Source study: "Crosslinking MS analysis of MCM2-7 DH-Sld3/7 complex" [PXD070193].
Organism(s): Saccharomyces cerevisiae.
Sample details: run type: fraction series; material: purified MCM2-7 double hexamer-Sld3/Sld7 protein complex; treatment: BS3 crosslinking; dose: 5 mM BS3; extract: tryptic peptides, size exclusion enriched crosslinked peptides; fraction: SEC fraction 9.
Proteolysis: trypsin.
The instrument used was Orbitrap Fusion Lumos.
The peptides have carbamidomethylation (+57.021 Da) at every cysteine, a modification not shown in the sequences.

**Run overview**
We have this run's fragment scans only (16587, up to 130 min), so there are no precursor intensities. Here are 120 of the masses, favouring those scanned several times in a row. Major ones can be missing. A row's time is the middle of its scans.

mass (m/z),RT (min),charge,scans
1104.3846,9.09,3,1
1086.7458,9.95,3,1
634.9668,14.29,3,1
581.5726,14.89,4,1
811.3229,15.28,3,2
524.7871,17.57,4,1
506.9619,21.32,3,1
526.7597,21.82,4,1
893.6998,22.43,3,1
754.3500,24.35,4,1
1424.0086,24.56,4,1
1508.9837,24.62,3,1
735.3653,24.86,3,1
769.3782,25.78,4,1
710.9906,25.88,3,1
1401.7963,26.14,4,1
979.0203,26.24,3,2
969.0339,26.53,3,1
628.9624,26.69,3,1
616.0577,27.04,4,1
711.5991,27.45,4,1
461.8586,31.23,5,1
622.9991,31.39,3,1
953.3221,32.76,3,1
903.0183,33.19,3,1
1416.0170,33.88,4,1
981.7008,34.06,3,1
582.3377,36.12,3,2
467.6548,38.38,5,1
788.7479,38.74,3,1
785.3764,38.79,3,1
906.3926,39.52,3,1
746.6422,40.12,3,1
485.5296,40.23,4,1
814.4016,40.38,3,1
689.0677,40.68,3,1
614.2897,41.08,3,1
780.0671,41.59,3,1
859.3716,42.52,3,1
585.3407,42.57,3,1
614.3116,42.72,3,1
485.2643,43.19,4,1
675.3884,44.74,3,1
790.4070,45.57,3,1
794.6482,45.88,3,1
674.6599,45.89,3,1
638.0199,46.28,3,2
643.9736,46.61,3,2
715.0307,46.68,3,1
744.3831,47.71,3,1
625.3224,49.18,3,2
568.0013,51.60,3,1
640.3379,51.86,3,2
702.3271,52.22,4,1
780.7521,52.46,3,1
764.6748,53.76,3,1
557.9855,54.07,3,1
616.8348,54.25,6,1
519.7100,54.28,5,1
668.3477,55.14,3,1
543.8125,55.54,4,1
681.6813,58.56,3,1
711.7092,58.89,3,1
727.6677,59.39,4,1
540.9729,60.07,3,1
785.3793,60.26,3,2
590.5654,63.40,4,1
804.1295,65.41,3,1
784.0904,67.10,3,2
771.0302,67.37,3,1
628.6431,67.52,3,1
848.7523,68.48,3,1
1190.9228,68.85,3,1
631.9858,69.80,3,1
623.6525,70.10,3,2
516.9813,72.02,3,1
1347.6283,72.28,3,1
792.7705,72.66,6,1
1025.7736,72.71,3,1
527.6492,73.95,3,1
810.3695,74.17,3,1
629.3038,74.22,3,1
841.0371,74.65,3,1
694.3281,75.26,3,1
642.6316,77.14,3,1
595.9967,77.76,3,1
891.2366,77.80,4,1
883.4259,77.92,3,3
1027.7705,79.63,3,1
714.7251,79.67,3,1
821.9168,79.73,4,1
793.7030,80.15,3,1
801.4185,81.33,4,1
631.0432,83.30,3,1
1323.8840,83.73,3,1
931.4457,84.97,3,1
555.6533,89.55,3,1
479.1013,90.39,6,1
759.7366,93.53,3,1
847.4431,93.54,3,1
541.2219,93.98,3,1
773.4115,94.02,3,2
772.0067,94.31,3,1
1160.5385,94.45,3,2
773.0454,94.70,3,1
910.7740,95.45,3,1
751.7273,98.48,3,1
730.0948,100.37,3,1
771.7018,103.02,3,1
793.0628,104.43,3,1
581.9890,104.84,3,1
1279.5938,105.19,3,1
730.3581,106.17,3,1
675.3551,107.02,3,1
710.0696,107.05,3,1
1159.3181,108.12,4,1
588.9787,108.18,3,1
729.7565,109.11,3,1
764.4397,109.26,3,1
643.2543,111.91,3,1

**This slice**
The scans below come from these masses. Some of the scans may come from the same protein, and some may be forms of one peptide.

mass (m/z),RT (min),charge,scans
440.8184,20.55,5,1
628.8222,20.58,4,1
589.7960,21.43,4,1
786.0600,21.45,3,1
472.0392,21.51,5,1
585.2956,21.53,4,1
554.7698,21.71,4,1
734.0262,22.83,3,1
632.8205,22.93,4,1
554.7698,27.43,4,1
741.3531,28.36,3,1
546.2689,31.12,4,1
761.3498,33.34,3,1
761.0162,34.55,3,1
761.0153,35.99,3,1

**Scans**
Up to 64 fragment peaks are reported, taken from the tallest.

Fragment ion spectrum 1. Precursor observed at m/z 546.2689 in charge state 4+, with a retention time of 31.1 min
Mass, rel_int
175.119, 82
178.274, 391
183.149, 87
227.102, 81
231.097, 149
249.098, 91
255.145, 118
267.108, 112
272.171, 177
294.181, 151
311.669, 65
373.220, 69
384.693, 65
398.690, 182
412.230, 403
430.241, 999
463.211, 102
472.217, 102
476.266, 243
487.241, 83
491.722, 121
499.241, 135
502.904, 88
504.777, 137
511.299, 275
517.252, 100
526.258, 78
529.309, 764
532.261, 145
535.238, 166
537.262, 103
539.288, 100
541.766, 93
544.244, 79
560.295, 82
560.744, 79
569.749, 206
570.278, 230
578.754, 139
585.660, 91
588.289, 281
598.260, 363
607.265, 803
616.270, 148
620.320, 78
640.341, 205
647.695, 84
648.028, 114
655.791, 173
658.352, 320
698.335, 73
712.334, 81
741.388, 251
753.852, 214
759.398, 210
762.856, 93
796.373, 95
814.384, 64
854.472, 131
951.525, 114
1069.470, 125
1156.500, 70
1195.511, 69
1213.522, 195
Shortlist: not identified

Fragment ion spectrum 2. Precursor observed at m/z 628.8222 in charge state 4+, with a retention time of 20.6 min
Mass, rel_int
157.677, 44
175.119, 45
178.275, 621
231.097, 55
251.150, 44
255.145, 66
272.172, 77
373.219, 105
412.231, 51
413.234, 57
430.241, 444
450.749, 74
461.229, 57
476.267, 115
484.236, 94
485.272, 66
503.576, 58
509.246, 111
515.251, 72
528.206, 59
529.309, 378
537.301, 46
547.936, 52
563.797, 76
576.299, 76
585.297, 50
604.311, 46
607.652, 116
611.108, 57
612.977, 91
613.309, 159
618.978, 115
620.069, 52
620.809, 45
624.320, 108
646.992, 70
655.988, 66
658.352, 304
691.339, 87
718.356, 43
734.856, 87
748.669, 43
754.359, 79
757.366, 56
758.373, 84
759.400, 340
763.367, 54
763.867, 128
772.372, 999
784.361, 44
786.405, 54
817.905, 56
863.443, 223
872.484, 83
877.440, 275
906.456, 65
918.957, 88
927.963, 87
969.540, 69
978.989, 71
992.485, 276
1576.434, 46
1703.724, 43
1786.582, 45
Shortlist:
1) RREHLHAPEEGSSGPLTEVGTPR | very strong, 99%
Source protein: DNA replication licensing factor MCM3 (MCM3, P24279)
Fragment assignments: [(175.119, "y1"), (231.097, "internal-TE"), (251.150, "internal-HL"), (255.145, "y2-NH3"), (272.172, "y2"), (373.219, "y3"), (412.231, "y4-H2O"), (430.241, "y4"), (450.749, "b7 2+"), (476.267, "y9-H2O 2+"), (485.272, "y9 2+"), (515.251, "b14 3+"), (529.309, "y5"), (563.797, "b9 2+"), (585.297, "b16 3+"), (618.978, "b17 3+"), (620.809, "y13-NH3 2+"), (624.320, "p-H2O 4+"), (658.352, "y6"), (691.339, "b12-H2O 2+"), (734.856, "b13-H2O 2+"), (758.373, "y15 2+"), (759.400, "y7"), (763.367, "b14-H2O 2+"), (772.372, "b14 2+"), (872.484, "y8"), (877.440, "b16 2+"), (918.957, "b17-H2O 2+"), (927.963, "b17 2+"), (969.540, "y9"), (992.485, "b18 2+")]

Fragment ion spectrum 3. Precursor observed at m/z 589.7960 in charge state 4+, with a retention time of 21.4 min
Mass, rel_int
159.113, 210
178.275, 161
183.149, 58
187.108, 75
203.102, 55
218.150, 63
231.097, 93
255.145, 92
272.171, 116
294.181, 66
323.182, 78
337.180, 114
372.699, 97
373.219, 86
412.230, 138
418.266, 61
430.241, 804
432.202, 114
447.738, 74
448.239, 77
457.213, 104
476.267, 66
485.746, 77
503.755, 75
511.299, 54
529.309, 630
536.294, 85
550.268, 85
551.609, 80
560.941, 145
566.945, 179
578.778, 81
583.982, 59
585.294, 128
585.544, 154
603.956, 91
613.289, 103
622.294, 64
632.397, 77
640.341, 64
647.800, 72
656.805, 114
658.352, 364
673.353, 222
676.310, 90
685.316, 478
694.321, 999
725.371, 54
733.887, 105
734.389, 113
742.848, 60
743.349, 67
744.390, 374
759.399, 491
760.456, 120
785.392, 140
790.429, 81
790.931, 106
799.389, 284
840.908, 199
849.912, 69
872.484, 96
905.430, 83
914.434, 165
Compared with scan 2, the neutral mass is about 156.10 Da lighter. Shared peaks include that scan's y2, y3, y4, y5, y6, y7 and y8. Shifted by that mass, divided by the ion's charge: scan 2's b7 2+ to 372.699 (b6 2+ here), b9 2+ to 485.746 (b8 2+ here), b14 2+ to 694.321 (b13 2+ here), b16 2+ to 799.389 (b15 2+ here), b17 2+ to 849.912 (b16 2+ here).
Shortlist:
1) REHLHAPEEGSSGPLTEVGTPR | very strong, 99%
Source protein: DNA replication licensing factor MCM3 (MCM3, P24279)
Fragment assignments: [(203.102, "b3-H2O 2+"), (231.097, "internal-TE"), (255.145, "y2-NH3"), (272.171, "y2"), (337.180, "b5 2+"), (372.699, "b6 2+"), (373.219, "y3"), (412.230, "y4-H2O"), (430.241, "y4"), (476.267, "y9-H2O 2+"), (485.746, "b8 2+"), (511.299, "y5-H2O"), (529.309, "y5"), (536.294, "b4"), (550.268, "b9 2+"), (566.945, "b16 3+"), (578.778, "b10 2+"), (585.294, "p-H2O 4+"), (585.544, "p-NH3 4+"), (613.289, "b11-H2O 2+"), (622.294, "b11 2+"), (640.341, "y6-H2O"), (656.805, "b12-H2O 2+"), (658.352, "y6"), (673.353, "b5"), (685.316, "b13-H2O 2+"), (694.321, "b13 2+"), (742.848, "b14 2+"), (743.349, "b14 2+ iso1"), (744.390, "b6"), (759.399, "y7"), (799.389, "b15 2+"), (840.908, "b16-H2O 2+"), (849.912, "b16 2+"), (872.484, "y8"), (905.430, "b17-H2O 2+"), (914.434, "b17 2+")]

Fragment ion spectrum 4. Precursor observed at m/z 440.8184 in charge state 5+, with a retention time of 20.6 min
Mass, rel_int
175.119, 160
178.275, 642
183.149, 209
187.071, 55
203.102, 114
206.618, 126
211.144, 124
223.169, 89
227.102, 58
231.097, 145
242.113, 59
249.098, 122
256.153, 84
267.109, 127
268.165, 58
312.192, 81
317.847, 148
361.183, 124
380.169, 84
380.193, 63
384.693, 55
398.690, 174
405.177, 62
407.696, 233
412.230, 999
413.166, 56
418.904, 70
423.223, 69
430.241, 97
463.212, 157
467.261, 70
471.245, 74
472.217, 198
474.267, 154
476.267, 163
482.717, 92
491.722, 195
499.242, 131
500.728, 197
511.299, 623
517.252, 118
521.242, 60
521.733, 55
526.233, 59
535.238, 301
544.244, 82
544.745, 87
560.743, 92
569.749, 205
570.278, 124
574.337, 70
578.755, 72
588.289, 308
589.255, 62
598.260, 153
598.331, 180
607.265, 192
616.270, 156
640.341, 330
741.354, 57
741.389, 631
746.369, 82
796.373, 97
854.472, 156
Relative to scan 3, the neutral mass is about 156.10 Da lighter. Shared peaks include scan 3's y4. Moved by the same mass, divided by the ion's charge: that scan's b4 to 380.193 (b3 here), b5 to 517.252 (b4 here), b6 to 588.289 (b5 here), b8 2+ to 407.696 (b7 2+ here), b9 2+ to 472.217 (b8 2+ here).
Shortlist:
1) EHLHAPEEGSSGPLTEVGTPR | very strong, 99%
Source protein: DNA replication licensing factor MCM3 (MCM3, P24279)
Fragment assignments: [(175.119, "y1"), (183.149, "internal-PL-CO"), (187.071, "internal-EG"), (203.102, "internal-TE-CO"), (206.618, "y4-H2O 2+"), (211.144, "internal-PL"), (227.102, "internal-PE"), (231.097, "internal-TE"), (242.113, "internal-SGP"), (249.098, "b2-H2O"), (256.153, "y5-H2O 2+"), (267.109, "b2"), (268.165, "internal-GPL"), (312.192, "internal-PLT"), (380.193, "b3"), (398.690, "b7-H2O 2+"), (407.696, "b7 2+"), (412.230, "y4-H2O"), (413.166, "internal-PEEG"), (430.241, "y4"), (463.212, "b8-H2O 2+"), (472.217, "b8 2+"), (476.267, "y9-H2O 2+"), (491.722, "b9-H2O 2+"), (499.242, "b4-H2O"), (500.728, "b9 2+"), (511.299, "y5-H2O"), (517.252, "b4"), (535.238, "b10-H2O 2+"), (544.244, "b10 2+"), (544.745, "b10 2+ iso1"), (570.278, "b5-H2O"), (578.755, "b11-H2O 2+"), (588.289, "b5"), (607.265, "b12-H2O 2+"), (616.270, "b12 2+"), (640.341, "y6-H2O"), (741.389, "y7-H2O"), (796.373, "b7-H2O"), (854.472, "y8-H2O")]

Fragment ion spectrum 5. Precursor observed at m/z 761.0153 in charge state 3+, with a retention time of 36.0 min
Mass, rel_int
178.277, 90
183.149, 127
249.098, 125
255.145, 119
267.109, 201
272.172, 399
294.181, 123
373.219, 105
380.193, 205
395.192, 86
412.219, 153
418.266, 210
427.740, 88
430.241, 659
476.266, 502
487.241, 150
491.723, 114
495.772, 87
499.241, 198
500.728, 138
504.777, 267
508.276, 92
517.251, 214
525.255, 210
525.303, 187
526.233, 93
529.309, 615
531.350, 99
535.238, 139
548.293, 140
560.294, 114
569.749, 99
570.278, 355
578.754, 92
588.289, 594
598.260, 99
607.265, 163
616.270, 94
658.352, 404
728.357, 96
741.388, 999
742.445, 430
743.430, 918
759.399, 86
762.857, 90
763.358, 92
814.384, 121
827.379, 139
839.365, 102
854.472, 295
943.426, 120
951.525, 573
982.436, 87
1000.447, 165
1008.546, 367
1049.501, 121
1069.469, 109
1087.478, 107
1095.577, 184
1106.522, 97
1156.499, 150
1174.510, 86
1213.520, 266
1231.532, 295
Shortlist:
1) EHLHAPEEGSSGPLT[Phospho]EVGTPR selected as M+1 | very strong, 99%
Source protein: DNA replication licensing factor MCM3 (MCM3, P24279)
Fragment assignments: [(249.098, "b2-H2O"), (255.145, "y2-NH3"), (267.109, "b2"), (272.172, "y2"), (373.219, "y3"), (380.193, "b3"), (427.740, "y8-H3PO4 2+"), (430.241, "y4"), (476.266, "y9-H3PO4 2+"), (491.723, "b9-H2O 2+"), (499.241, "b4-H2O"), (500.728, "b9 2+"), (504.777, "y10-H3PO4 2+"), (517.251, "b4"), (525.255, "y9 2+"), (529.309, "y5"), (535.238, "b10-H2O 2+"), (548.293, "y11-H3PO4 2+"), (560.294, "a5"), (570.278, "b5-H2O"), (578.754, "b11-H2O 2+"), (588.289, "b5"), (607.265, "b12-H2O 2+"), (616.270, "b12 2+"), (658.352, "y6"), (741.388, "y7-H3PO4"), (762.857, "b15-H3PO4 2+"), (763.358, "b15-H3PO4 2+ iso1"), (814.384, "b7"), (827.379, "b16-H3PO4 2+"), (839.365, "y7"), (854.472, "y8-H3PO4"), (943.426, "b8"), (951.525, "y9-H3PO4"), (982.436, "b9-H2O"), (1000.447, "b9"), (1008.546, "y10-H3PO4"), (1049.501, "y9"), (1069.469, "b10-H2O"), (1087.478, "b10"), (1095.577, "y11-H3PO4"), (1106.522, "y10"), (1156.499, "b11-H2O"), (1174.510, "b11"), (1213.520, "b12-H2O"), (1231.532, "b12")]

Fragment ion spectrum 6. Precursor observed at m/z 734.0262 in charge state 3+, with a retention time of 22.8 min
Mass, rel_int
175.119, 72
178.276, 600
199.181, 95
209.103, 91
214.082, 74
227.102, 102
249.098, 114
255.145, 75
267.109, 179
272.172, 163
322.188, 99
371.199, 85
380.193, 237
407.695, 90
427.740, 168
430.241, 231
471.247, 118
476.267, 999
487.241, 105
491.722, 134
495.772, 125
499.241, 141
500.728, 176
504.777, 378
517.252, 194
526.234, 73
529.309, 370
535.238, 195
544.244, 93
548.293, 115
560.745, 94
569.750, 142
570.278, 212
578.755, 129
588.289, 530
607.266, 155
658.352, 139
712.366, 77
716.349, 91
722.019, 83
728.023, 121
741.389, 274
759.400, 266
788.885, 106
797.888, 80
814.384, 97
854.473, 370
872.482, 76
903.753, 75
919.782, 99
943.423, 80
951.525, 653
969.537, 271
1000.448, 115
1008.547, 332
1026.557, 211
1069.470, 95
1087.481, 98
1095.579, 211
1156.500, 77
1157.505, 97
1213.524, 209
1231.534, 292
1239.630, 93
The same neutral mass as scan 4, in a different charge state, but 2 min later. Recurring here: that scan's b3, b4, b5, b7 2+, b9 2+, b10 2+, y1 and y4.
Shortlist:
1) EHLHAPEEGSSGPLTEVGTPR | very strong, 99%
Source protein: DNA replication licensing factor MCM3 (MCM3, P24279)
Fragment assignments: [(175.119, "y1"), (209.103, "internal-HA"), (227.102, "internal-PE"), (249.098, "b2-H2O"), (255.145, "y2-NH3"), (267.109, "b2"), (272.172, "y2"), (322.188, "internal-LHA"), (371.199, "y7-H2O 2+"), (380.193, "b3"), (407.695, "b7 2+"), (427.740, "y8-H2O 2+"), (430.241, "y4"), (476.267, "y9-H2O 2+"), (491.722, "b9-H2O 2+"), (499.241, "b4-H2O"), (500.728, "b9 2+"), (504.777, "y10-H2O 2+"), (517.252, "b4"), (529.309, "y5"), (535.238, "b10-H2O 2+"), (544.244, "b10 2+"), (548.293, "y11-H2O 2+"), (570.278, "b5-H2O"), (578.755, "b11-H2O 2+"), (588.289, "b5"), (607.266, "b12-H2O 2+"), (658.352, "y6"), (728.023, "p-H2O 3+"), (741.389, "y7-H2O"), (759.400, "y7"), (797.888, "y16-H2O 2+"), (814.384, "b7"), (854.473, "y8-H2O"), (872.482, "y8"), (943.423, "b8"), (951.525, "y9-H2O"), (969.537, "y9"), (1000.448, "b9"), (1008.547, "y10-H2O"), (1026.557, "y10"), (1069.470, "b10-H2O"), (1087.481, "b10"), (1095.579, "y11-H2O"), (1156.500, "b11-H2O"), (1157.505, "b11-H2O iso1"), (1213.524, "b12-H2O"), (1231.534, "b12"), (1239.630, "y13-H2O")]

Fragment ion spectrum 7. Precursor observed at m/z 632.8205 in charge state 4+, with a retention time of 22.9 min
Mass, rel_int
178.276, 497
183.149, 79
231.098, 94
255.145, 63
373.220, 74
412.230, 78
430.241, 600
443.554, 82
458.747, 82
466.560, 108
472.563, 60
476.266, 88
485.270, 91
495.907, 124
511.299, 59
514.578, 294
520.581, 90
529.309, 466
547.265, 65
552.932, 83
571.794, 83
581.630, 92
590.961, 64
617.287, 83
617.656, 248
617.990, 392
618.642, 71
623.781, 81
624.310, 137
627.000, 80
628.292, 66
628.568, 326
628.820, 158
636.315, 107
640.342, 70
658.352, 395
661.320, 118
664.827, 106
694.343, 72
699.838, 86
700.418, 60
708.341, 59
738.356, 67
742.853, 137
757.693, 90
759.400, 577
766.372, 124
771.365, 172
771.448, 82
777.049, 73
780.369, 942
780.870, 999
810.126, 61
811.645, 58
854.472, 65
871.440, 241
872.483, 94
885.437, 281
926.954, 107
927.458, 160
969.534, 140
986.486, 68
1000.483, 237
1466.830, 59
Shortlist:
1) RREH[Oxidation]LHAPEEGSSGPLTEVGTPR | very weak, 35%
2) RREHLH[Oxidation]APEEGSSGPLTEVGTPR | very weak, 35%
3) another sequence or form | very weak, 30%
The peaks do not settle the modification site.
Source protein: DNA replication licensing factor MCM3 (MCM3, P24279), if the peptide is right
Fragment assignments for the first candidate: [(231.098, "internal-TE"), (255.145, "y2-NH3"), (373.220, "y3"), (412.230, "y4-H2O"), (430.241, "y4"), (443.554, "b11 3+"), (458.747, "b7 2+"), (472.563, "b12 3+"), (476.266, "y9-H2O 2+"), (485.270, "y9 2+"), (511.299, "y5-H2O"), (520.581, "b14 3+"), (529.309, "y5"), (552.932, "b15 3+"), (571.794, "b9 2+"), (624.310, "b17 3+"), (628.568, "p-NH3 4+"), (628.820, "p-NH3 4+ iso1"), (636.315, "b10 2+"), (640.342, "y6-H2O"), (658.352, "y6"), (664.827, "b11 2+"), (708.341, "b12 2+"), (742.853, "b13-H2O 2+"), (759.400, "y7"), (771.365, "b14-H2O 2+"), (780.369, "b14 2+"), (780.870, "b14 2+ iso1"), (854.472, "y8-H2O"), (872.483, "y8"), (885.437, "b16 2+"), (926.954, "b17-H2O 2+"), (927.458, "b17-H2O 2+ iso1"), (969.534, "y9"), (1000.483, "b18 2+")]

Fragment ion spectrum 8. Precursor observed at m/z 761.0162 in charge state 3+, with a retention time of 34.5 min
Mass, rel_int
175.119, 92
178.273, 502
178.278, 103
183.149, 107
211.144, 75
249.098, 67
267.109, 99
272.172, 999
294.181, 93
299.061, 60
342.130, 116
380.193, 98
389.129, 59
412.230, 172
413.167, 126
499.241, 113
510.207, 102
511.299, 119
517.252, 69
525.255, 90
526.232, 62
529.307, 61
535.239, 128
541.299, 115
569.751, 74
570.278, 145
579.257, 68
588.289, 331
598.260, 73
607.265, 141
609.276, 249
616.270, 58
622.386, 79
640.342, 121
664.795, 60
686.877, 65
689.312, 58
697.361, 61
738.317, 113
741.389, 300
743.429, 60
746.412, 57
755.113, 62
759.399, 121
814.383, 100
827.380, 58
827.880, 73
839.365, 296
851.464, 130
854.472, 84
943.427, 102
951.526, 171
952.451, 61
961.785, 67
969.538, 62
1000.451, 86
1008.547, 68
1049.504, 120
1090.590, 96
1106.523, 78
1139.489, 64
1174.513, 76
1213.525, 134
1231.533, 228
Shortlist:
1) EHLHAPEEGSSGPLTEVGT[Phospho]PR selected as M+1 | very strong, 99%
Source protein: DNA replication licensing factor MCM3 (MCM3, P24279)
Fragment assignments: [(175.119, "y1"), (183.149, "internal-PL-CO"), (211.144, "internal-PL"), (249.098, "b2-H2O"), (267.109, "b2"), (272.172, "y2"), (380.193, "b3"), (412.230, "y4-H3PO4"), (413.167, "internal-PEEG"), (499.241, "b4-H2O"), (510.207, "y4"), (511.299, "y5-H3PO4"), (517.252, "b4"), (525.255, "y9 2+"), (535.239, "b10-H2O 2+"), (570.278, "b5-H2O"), (588.289, "b5"), (607.265, "b12-H2O 2+"), (609.276, "y5"), (616.270, "b12 2+"), (640.342, "y6-H3PO4"), (664.795, "b13 2+"), (738.317, "y6"), (741.389, "y7-H3PO4"), (814.383, "b7"), (827.380, "b16-H2O 2+"), (827.880, "b16-H2O 2+ iso1"), (839.365, "y7"), (854.472, "y8-H3PO4"), (943.427, "b8"), (951.526, "y9-H3PO4"), (952.451, "y8"), (1000.451, "b9"), (1008.547, "y10-H3PO4"), (1049.504, "y9"), (1106.523, "y10"), (1174.513, "b11"), (1213.525, "b12-H2O"), (1231.533, "b12")]

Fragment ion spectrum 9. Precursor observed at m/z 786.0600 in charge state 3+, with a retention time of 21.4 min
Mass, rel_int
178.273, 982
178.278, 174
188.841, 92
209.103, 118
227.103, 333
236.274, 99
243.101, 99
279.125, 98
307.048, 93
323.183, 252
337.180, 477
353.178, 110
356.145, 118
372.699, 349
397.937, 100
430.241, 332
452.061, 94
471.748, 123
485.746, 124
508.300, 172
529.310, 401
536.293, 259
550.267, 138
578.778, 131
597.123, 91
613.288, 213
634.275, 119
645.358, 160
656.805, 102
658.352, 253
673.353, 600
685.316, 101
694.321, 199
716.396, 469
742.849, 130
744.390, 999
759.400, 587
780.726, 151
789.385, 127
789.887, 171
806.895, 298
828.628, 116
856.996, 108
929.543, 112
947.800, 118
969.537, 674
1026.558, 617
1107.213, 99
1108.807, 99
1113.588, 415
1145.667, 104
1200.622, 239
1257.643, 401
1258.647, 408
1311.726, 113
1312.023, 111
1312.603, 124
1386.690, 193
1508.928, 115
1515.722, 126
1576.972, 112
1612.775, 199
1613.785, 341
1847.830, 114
Same neutral mass as scan 3, at another charge and at about the same time. Shared peaks include that scan's b9 2+, b10 2+, b13 2+, b14 2+, y4, y5, y6 and y7.
Shortlist:
1) REHLHAPEEGSSGPLTEVGTPR | very strong, 99%
Source protein: DNA replication licensing factor MCM3 (MCM3, P24279)
Fragment assignments: [(209.103, "internal-HA"), (227.103, "internal-PE"), (337.180, "b5 2+"), (356.145, "internal-PEE"), (372.699, "b6 2+"), (430.241, "y4"), (485.746, "b8 2+"), (508.300, "a4"), (529.310, "y5"), (536.293, "b4"), (550.267, "b9 2+"), (578.778, "b10 2+"), (613.288, "b11-H2O 2+"), (645.358, "a5"), (656.805, "b12-H2O 2+"), (658.352, "y6"), (673.353, "b5"), (685.316, "b13-H2O 2+"), (694.321, "b13 2+"), (716.396, "a6"), (742.849, "b14 2+"), (744.390, "b6"), (759.400, "y7"), (806.895, "y16 2+"), (969.537, "y9"), (1026.558, "y10"), (1113.588, "y11"), (1200.622, "y12"), (1257.643, "y13"), (1258.647, "y13 iso1"), (1312.603, "b12-H2O"), (1386.690, "y14"), (1515.722, "y15"), (1612.775, "y16"), (1613.785, "y16 iso1")]

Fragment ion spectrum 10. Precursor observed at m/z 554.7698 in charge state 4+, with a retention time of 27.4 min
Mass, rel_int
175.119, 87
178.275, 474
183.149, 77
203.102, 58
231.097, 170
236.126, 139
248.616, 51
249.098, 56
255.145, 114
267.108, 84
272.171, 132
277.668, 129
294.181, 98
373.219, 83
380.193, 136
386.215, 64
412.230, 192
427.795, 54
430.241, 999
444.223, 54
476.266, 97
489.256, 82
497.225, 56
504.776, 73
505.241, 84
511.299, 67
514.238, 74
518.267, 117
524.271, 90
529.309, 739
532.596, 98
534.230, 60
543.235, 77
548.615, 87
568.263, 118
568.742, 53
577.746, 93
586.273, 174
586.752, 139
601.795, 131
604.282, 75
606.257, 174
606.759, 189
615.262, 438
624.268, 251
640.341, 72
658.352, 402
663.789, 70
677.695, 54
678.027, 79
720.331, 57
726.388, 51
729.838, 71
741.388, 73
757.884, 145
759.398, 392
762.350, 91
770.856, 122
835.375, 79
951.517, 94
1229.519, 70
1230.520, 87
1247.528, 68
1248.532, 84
Compared with scan 6, the neutral mass is about 15.99 Da heavier. Shared peaks include that scan's b2, b3, y1, y2, y4, y5, y6 and y7. Moved by the same mass: scan 6's b5 to 604.282, b12 to 1247.528.
Shortlist:
1) EHLH[Oxidation]APEEGSSGPLTEVGTPR | moderate, 70%
2) another sequence or form | very weak, 30%
Source protein: DNA replication licensing factor MCM3 (MCM3, P24279), if the peptide is right
Fragment assignments: [(175.119, "y1"), (203.102, "internal-TE-CO"), (231.097, "internal-TE"), (249.098, "b2-H2O"), (255.145, "y2-NH3"), (267.108, "b2"), (272.171, "y2"), (373.219, "y3"), (380.193, "b3"), (412.230, "y4-H2O"), (430.241, "y4"), (476.266, "y9-H2O 2+"), (504.776, "y10-H2O 2+"), (511.299, "y5-H2O"), (529.309, "y5"), (543.235, "b10-H2O 2+"), (586.273, "b5-H2O"), (586.752, "b11-H2O 2+"), (604.282, "b5"), (615.262, "b12-H2O 2+"), (624.268, "b12 2+"), (640.341, "y6-H2O"), (658.352, "y6"), (663.789, "b13-H2O 2+"), (720.331, "b14-H2O 2+"), (741.388, "y7-H2O"), (759.398, "y7"), (770.856, "b15-H2O 2+"), (835.375, "b16-H2O 2+"), (951.517, "y9-H2O"), (1229.519, "b12-H2O"), (1230.520, "b12-H2O iso1"), (1247.528, "b12"), (1248.532, "b12 iso1")]

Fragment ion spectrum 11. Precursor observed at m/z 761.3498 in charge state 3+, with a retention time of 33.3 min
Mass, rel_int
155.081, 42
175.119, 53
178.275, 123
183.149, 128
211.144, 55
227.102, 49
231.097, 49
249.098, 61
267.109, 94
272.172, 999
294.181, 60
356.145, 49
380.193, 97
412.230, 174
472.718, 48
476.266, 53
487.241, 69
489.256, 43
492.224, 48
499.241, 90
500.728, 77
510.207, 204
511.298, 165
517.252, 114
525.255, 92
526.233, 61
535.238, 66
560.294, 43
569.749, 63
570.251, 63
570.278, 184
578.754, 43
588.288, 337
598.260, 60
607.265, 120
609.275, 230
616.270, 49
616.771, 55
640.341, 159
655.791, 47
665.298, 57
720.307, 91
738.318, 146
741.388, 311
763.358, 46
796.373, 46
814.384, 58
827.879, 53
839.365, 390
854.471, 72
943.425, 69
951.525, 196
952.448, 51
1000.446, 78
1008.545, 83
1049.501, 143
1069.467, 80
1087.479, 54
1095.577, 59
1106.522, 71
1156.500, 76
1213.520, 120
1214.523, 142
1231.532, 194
Shortlist:
1) EHLHAPEEGSSGPLTEVGT[Phospho]PR selected as M+2 | very strong, 99%
Source protein: DNA replication licensing factor MCM3 (MCM3, P24279)
Fragment assignments: [(155.081, "internal-GP"), (175.119, "y1"), (183.149, "internal-PL-CO"), (211.144, "internal-PL"), (227.102, "internal-PE"), (231.097, "internal-TE"), (249.098, "b2-H2O"), (267.109, "b2"), (272.172, "y2"), (356.145, "internal-PEE"), (380.193, "b3"), (412.230, "y4-H3PO4"), (476.266, "y9-H3PO4 2+"), (489.256, "a4"), (499.241, "b4-H2O"), (500.728, "b9 2+"), (510.207, "y4"), (511.298, "y5-H3PO4"), (517.252, "b4"), (525.255, "y9 2+"), (535.238, "b10-H2O 2+"), (560.294, "a5"), (570.278, "b5-H2O"), (578.754, "b11-H2O 2+"), (588.288, "b5"), (607.265, "b12-H2O 2+"), (609.275, "y5"), (616.270, "b12 2+"), (616.771, "b12 2+ iso1"), (640.341, "y6-H3PO4"), (655.791, "b13-H2O 2+"), (720.307, "y6-H2O"), (738.318, "y6"), (741.388, "y7-H3PO4"), (796.373, "b7-H2O"), (814.384, "b7"), (839.365, "y7"), (854.471, "y8-H3PO4"), (943.425, "b8"), (951.525, "y9-H3PO4"), (952.448, "y8"), (1000.446, "b9"), (1008.545, "y10-H3PO4"), (1049.501, "y9"), (1069.467, "b10-H2O"), (1087.479, "b10"), (1095.577, "y11-H3PO4"), (1106.522, "y10"), (1156.500, "b11-H2O"), (1213.520, "b12-H2O"), (1214.523, "b12-H2O iso1"), (1231.532, "b12")]

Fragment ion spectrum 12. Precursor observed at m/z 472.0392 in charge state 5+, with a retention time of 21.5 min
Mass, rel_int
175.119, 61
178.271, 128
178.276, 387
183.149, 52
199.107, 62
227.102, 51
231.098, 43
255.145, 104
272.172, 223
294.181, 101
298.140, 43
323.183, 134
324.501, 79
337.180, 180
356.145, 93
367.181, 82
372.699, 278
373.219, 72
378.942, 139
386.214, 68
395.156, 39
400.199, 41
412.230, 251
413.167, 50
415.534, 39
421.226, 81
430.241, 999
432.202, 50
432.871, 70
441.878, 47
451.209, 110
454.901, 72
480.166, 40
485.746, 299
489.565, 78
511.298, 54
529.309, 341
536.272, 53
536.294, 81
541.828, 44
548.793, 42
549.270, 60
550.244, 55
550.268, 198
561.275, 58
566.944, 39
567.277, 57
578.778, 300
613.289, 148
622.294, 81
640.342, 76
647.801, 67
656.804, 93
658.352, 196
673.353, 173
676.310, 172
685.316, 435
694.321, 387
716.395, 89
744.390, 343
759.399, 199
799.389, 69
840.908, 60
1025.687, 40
Same neutral mass as scan 9, in a different charge state and at about the same time. Shared peaks include scan 9's b8 2+, b9 2+, b10 2+, b13 2+, y4, y5, y6 and y7.
Shortlist:
1) REHLHAPEEGSSGPLTEVGTPR | very strong, 99%
Source protein: DNA replication licensing factor MCM3 (MCM3, P24279)
Fragment assignments: [(175.119, "y1"), (199.107, "internal-TP"), (227.102, "internal-PE"), (231.098, "internal-TE"), (255.145, "y2-NH3"), (272.172, "y2"), (298.140, "internal-APE"), (337.180, "b5 2+"), (356.145, "internal-PEE"), (367.181, "b9 3+"), (372.699, "b6 2+"), (373.219, "y3"), (412.230, "y4-H2O"), (413.167, "internal-PEEG"), (421.226, "b7 2+"), (430.241, "y4"), (485.746, "b8 2+"), (511.298, "y5-H2O"), (529.309, "y5"), (536.294, "b4"), (550.268, "b9 2+"), (566.944, "b16 3+"), (567.277, "b16 3+ iso1"), (578.778, "b10 2+"), (613.289, "b11-H2O 2+"), (622.294, "b11 2+"), (640.342, "y6-H2O"), (656.804, "b12-H2O 2+"), (658.352, "y6"), (673.353, "b5"), (685.316, "b13-H2O 2+"), (694.321, "b13 2+"), (716.395, "a6"), (744.390, "b6"), (759.399, "y7"), (799.389, "b15 2+"), (840.908, "b16-H2O 2+")]

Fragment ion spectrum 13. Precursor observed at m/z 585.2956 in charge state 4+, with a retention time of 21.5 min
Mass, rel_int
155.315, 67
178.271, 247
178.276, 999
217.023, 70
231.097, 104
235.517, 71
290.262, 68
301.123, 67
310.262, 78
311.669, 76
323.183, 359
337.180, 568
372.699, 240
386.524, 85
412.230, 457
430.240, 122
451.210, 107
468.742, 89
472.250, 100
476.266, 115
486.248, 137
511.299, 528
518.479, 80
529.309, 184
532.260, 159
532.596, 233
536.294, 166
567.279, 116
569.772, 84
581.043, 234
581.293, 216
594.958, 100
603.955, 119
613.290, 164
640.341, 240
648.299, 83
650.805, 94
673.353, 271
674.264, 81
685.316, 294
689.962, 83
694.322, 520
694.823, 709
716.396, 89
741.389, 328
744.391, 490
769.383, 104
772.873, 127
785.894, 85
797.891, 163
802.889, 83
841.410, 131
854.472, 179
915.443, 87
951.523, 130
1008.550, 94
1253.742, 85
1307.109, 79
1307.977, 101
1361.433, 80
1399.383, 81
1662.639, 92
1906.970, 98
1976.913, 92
Shortlist: no reliable match

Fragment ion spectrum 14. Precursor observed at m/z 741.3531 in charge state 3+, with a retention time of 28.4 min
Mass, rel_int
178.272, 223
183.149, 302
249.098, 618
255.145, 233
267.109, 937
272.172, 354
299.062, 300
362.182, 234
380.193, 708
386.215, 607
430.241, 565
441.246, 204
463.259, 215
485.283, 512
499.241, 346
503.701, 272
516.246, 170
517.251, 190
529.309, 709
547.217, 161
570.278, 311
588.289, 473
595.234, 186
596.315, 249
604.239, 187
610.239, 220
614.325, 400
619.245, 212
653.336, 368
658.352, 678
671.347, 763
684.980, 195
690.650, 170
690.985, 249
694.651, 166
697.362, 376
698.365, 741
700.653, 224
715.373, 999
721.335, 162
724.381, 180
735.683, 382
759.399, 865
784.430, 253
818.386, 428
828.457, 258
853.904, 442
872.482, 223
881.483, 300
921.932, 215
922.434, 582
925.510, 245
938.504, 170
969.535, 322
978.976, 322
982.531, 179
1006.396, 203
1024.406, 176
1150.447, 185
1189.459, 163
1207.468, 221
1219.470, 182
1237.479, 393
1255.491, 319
Compared with scan 6, this peptide measures about 21.98 Da heavier. Recurring here: scan 6's b5, y2, y4, y5, y6, y7, y8 and y9.
Shortlist:
1) EHLHAPEEGSSGPLTEVGTPR with a sodium ion in place of a proton (+21.982 Da); the site is not settled | strong, 90%
Source protein: DNA replication licensing factor MCM3 (MCM3, P24279)
Fragment assignments: [(249.098, "b2-H2O"), (255.145, "y2-NH3"), (267.109, "b2"), (272.172, "y2"), (362.182, "b3-H2O"), (380.193, "b3"), (430.241, "y4"), (499.241, "b4-H2O"), (517.251, "b4"), (529.309, "y5"), (570.278, "b5-H2O"), (588.289, "b5"), (658.352, "y6"), (735.683, "p-NH3 3+"), (759.399, "y7"), (872.482, "y8"), (921.932, "y18 2+"), (969.535, "y9")]

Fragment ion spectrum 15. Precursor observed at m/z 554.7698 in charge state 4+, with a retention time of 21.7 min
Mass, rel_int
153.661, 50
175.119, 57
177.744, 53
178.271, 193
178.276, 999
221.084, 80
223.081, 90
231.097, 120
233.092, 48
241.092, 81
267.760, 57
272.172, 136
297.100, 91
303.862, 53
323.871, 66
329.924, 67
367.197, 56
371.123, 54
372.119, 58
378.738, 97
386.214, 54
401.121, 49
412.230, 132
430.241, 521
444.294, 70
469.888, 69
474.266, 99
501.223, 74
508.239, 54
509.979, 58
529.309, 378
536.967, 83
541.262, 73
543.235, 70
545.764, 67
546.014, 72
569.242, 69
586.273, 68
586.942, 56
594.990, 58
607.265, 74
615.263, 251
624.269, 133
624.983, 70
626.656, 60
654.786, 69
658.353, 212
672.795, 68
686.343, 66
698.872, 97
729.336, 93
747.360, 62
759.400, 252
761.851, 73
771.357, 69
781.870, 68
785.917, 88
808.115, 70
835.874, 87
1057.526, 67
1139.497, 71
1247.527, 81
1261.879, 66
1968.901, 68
Shortlist:
1) EH[Oxidation]LHAPEEGSSGPLTEVGTPR | very weak, 20%
2) EHLH[Oxidation]APEEGSSGPLTEVGTPR | very weak, 20%
3) another sequence or form | weak, 60%
The peaks do not settle the modification site.
Source protein: DNA replication licensing factor MCM3 (MCM3, P24279), if the peptide is right
Fragment assignments for the first candidate: [(175.119, "y1"), (272.172, "y2"), (412.230, "y4-H2O"), (430.241, "y4"), (529.309, "y5"), (543.235, "b10-H2O 2+"), (586.273, "b5-H2O"), (615.263, "b12-H2O 2+"), (624.269, "b12 2+"), (658.353, "y6"), (672.795, "b13 2+"), (729.336, "b14 2+"), (759.400, "y7"), (1247.527, "b12")]

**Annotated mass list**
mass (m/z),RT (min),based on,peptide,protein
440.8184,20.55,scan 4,EHLHAPEEGSSGPLTEVGTPR,MCM3
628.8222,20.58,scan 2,RREHLHAPEEGSSGPLTEVGTPR,MCM3
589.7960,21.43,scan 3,REHLHAPEEGSSGPLTEVGTPR,MCM3
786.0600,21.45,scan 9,REHLHAPEEGSSGPLTEVGTPR,MCM3
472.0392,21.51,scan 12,REHLHAPEEGSSGPLTEVGTPR,MCM3
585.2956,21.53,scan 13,unknown,-
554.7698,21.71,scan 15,EH[Oxidation]LHAPEEGSSGPLTEVGTPR (only a guess),"MCM3, if the peptide is right"
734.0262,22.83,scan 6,EHLHAPEEGSSGPLTEVGTPR,MCM3
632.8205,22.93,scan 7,RREH[Oxidation]LHAPEEGSSGPLTEVGTPR (only a guess),"MCM3, if the peptide is right"
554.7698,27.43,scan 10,EHLH[Oxidation]APEEGSSGPLTEVGTPR (uncertain),"MCM3, if the peptide is right"
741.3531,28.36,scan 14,"EHLHAPEEGSSGPLTEVGTPR plus a sodium ion in place of a proton (+21.982 Da), site not determined",MCM3
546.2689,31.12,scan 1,unknown,-
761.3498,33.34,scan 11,EHLHAPEEGSSGPLTEVGT[Phospho]PR selected as M+2,MCM3
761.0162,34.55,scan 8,EHLHAPEEGSSGPLTEVGT[Phospho]PR selected as M+1,MCM3
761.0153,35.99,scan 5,EHLHAPEEGSSGPLT[Phospho]EVGTPR selected as M+1,MCM3

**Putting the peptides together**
- Scans 2, 3, 4, 5, 6, 8, 9, 11, 12 and 14: 3 peptides of DNA replication licensing factor MCM3 (MCM3, P24279). These scans cover residues 848-870 of its 971 residues. Scans 7, 10 and 15 may belong here too.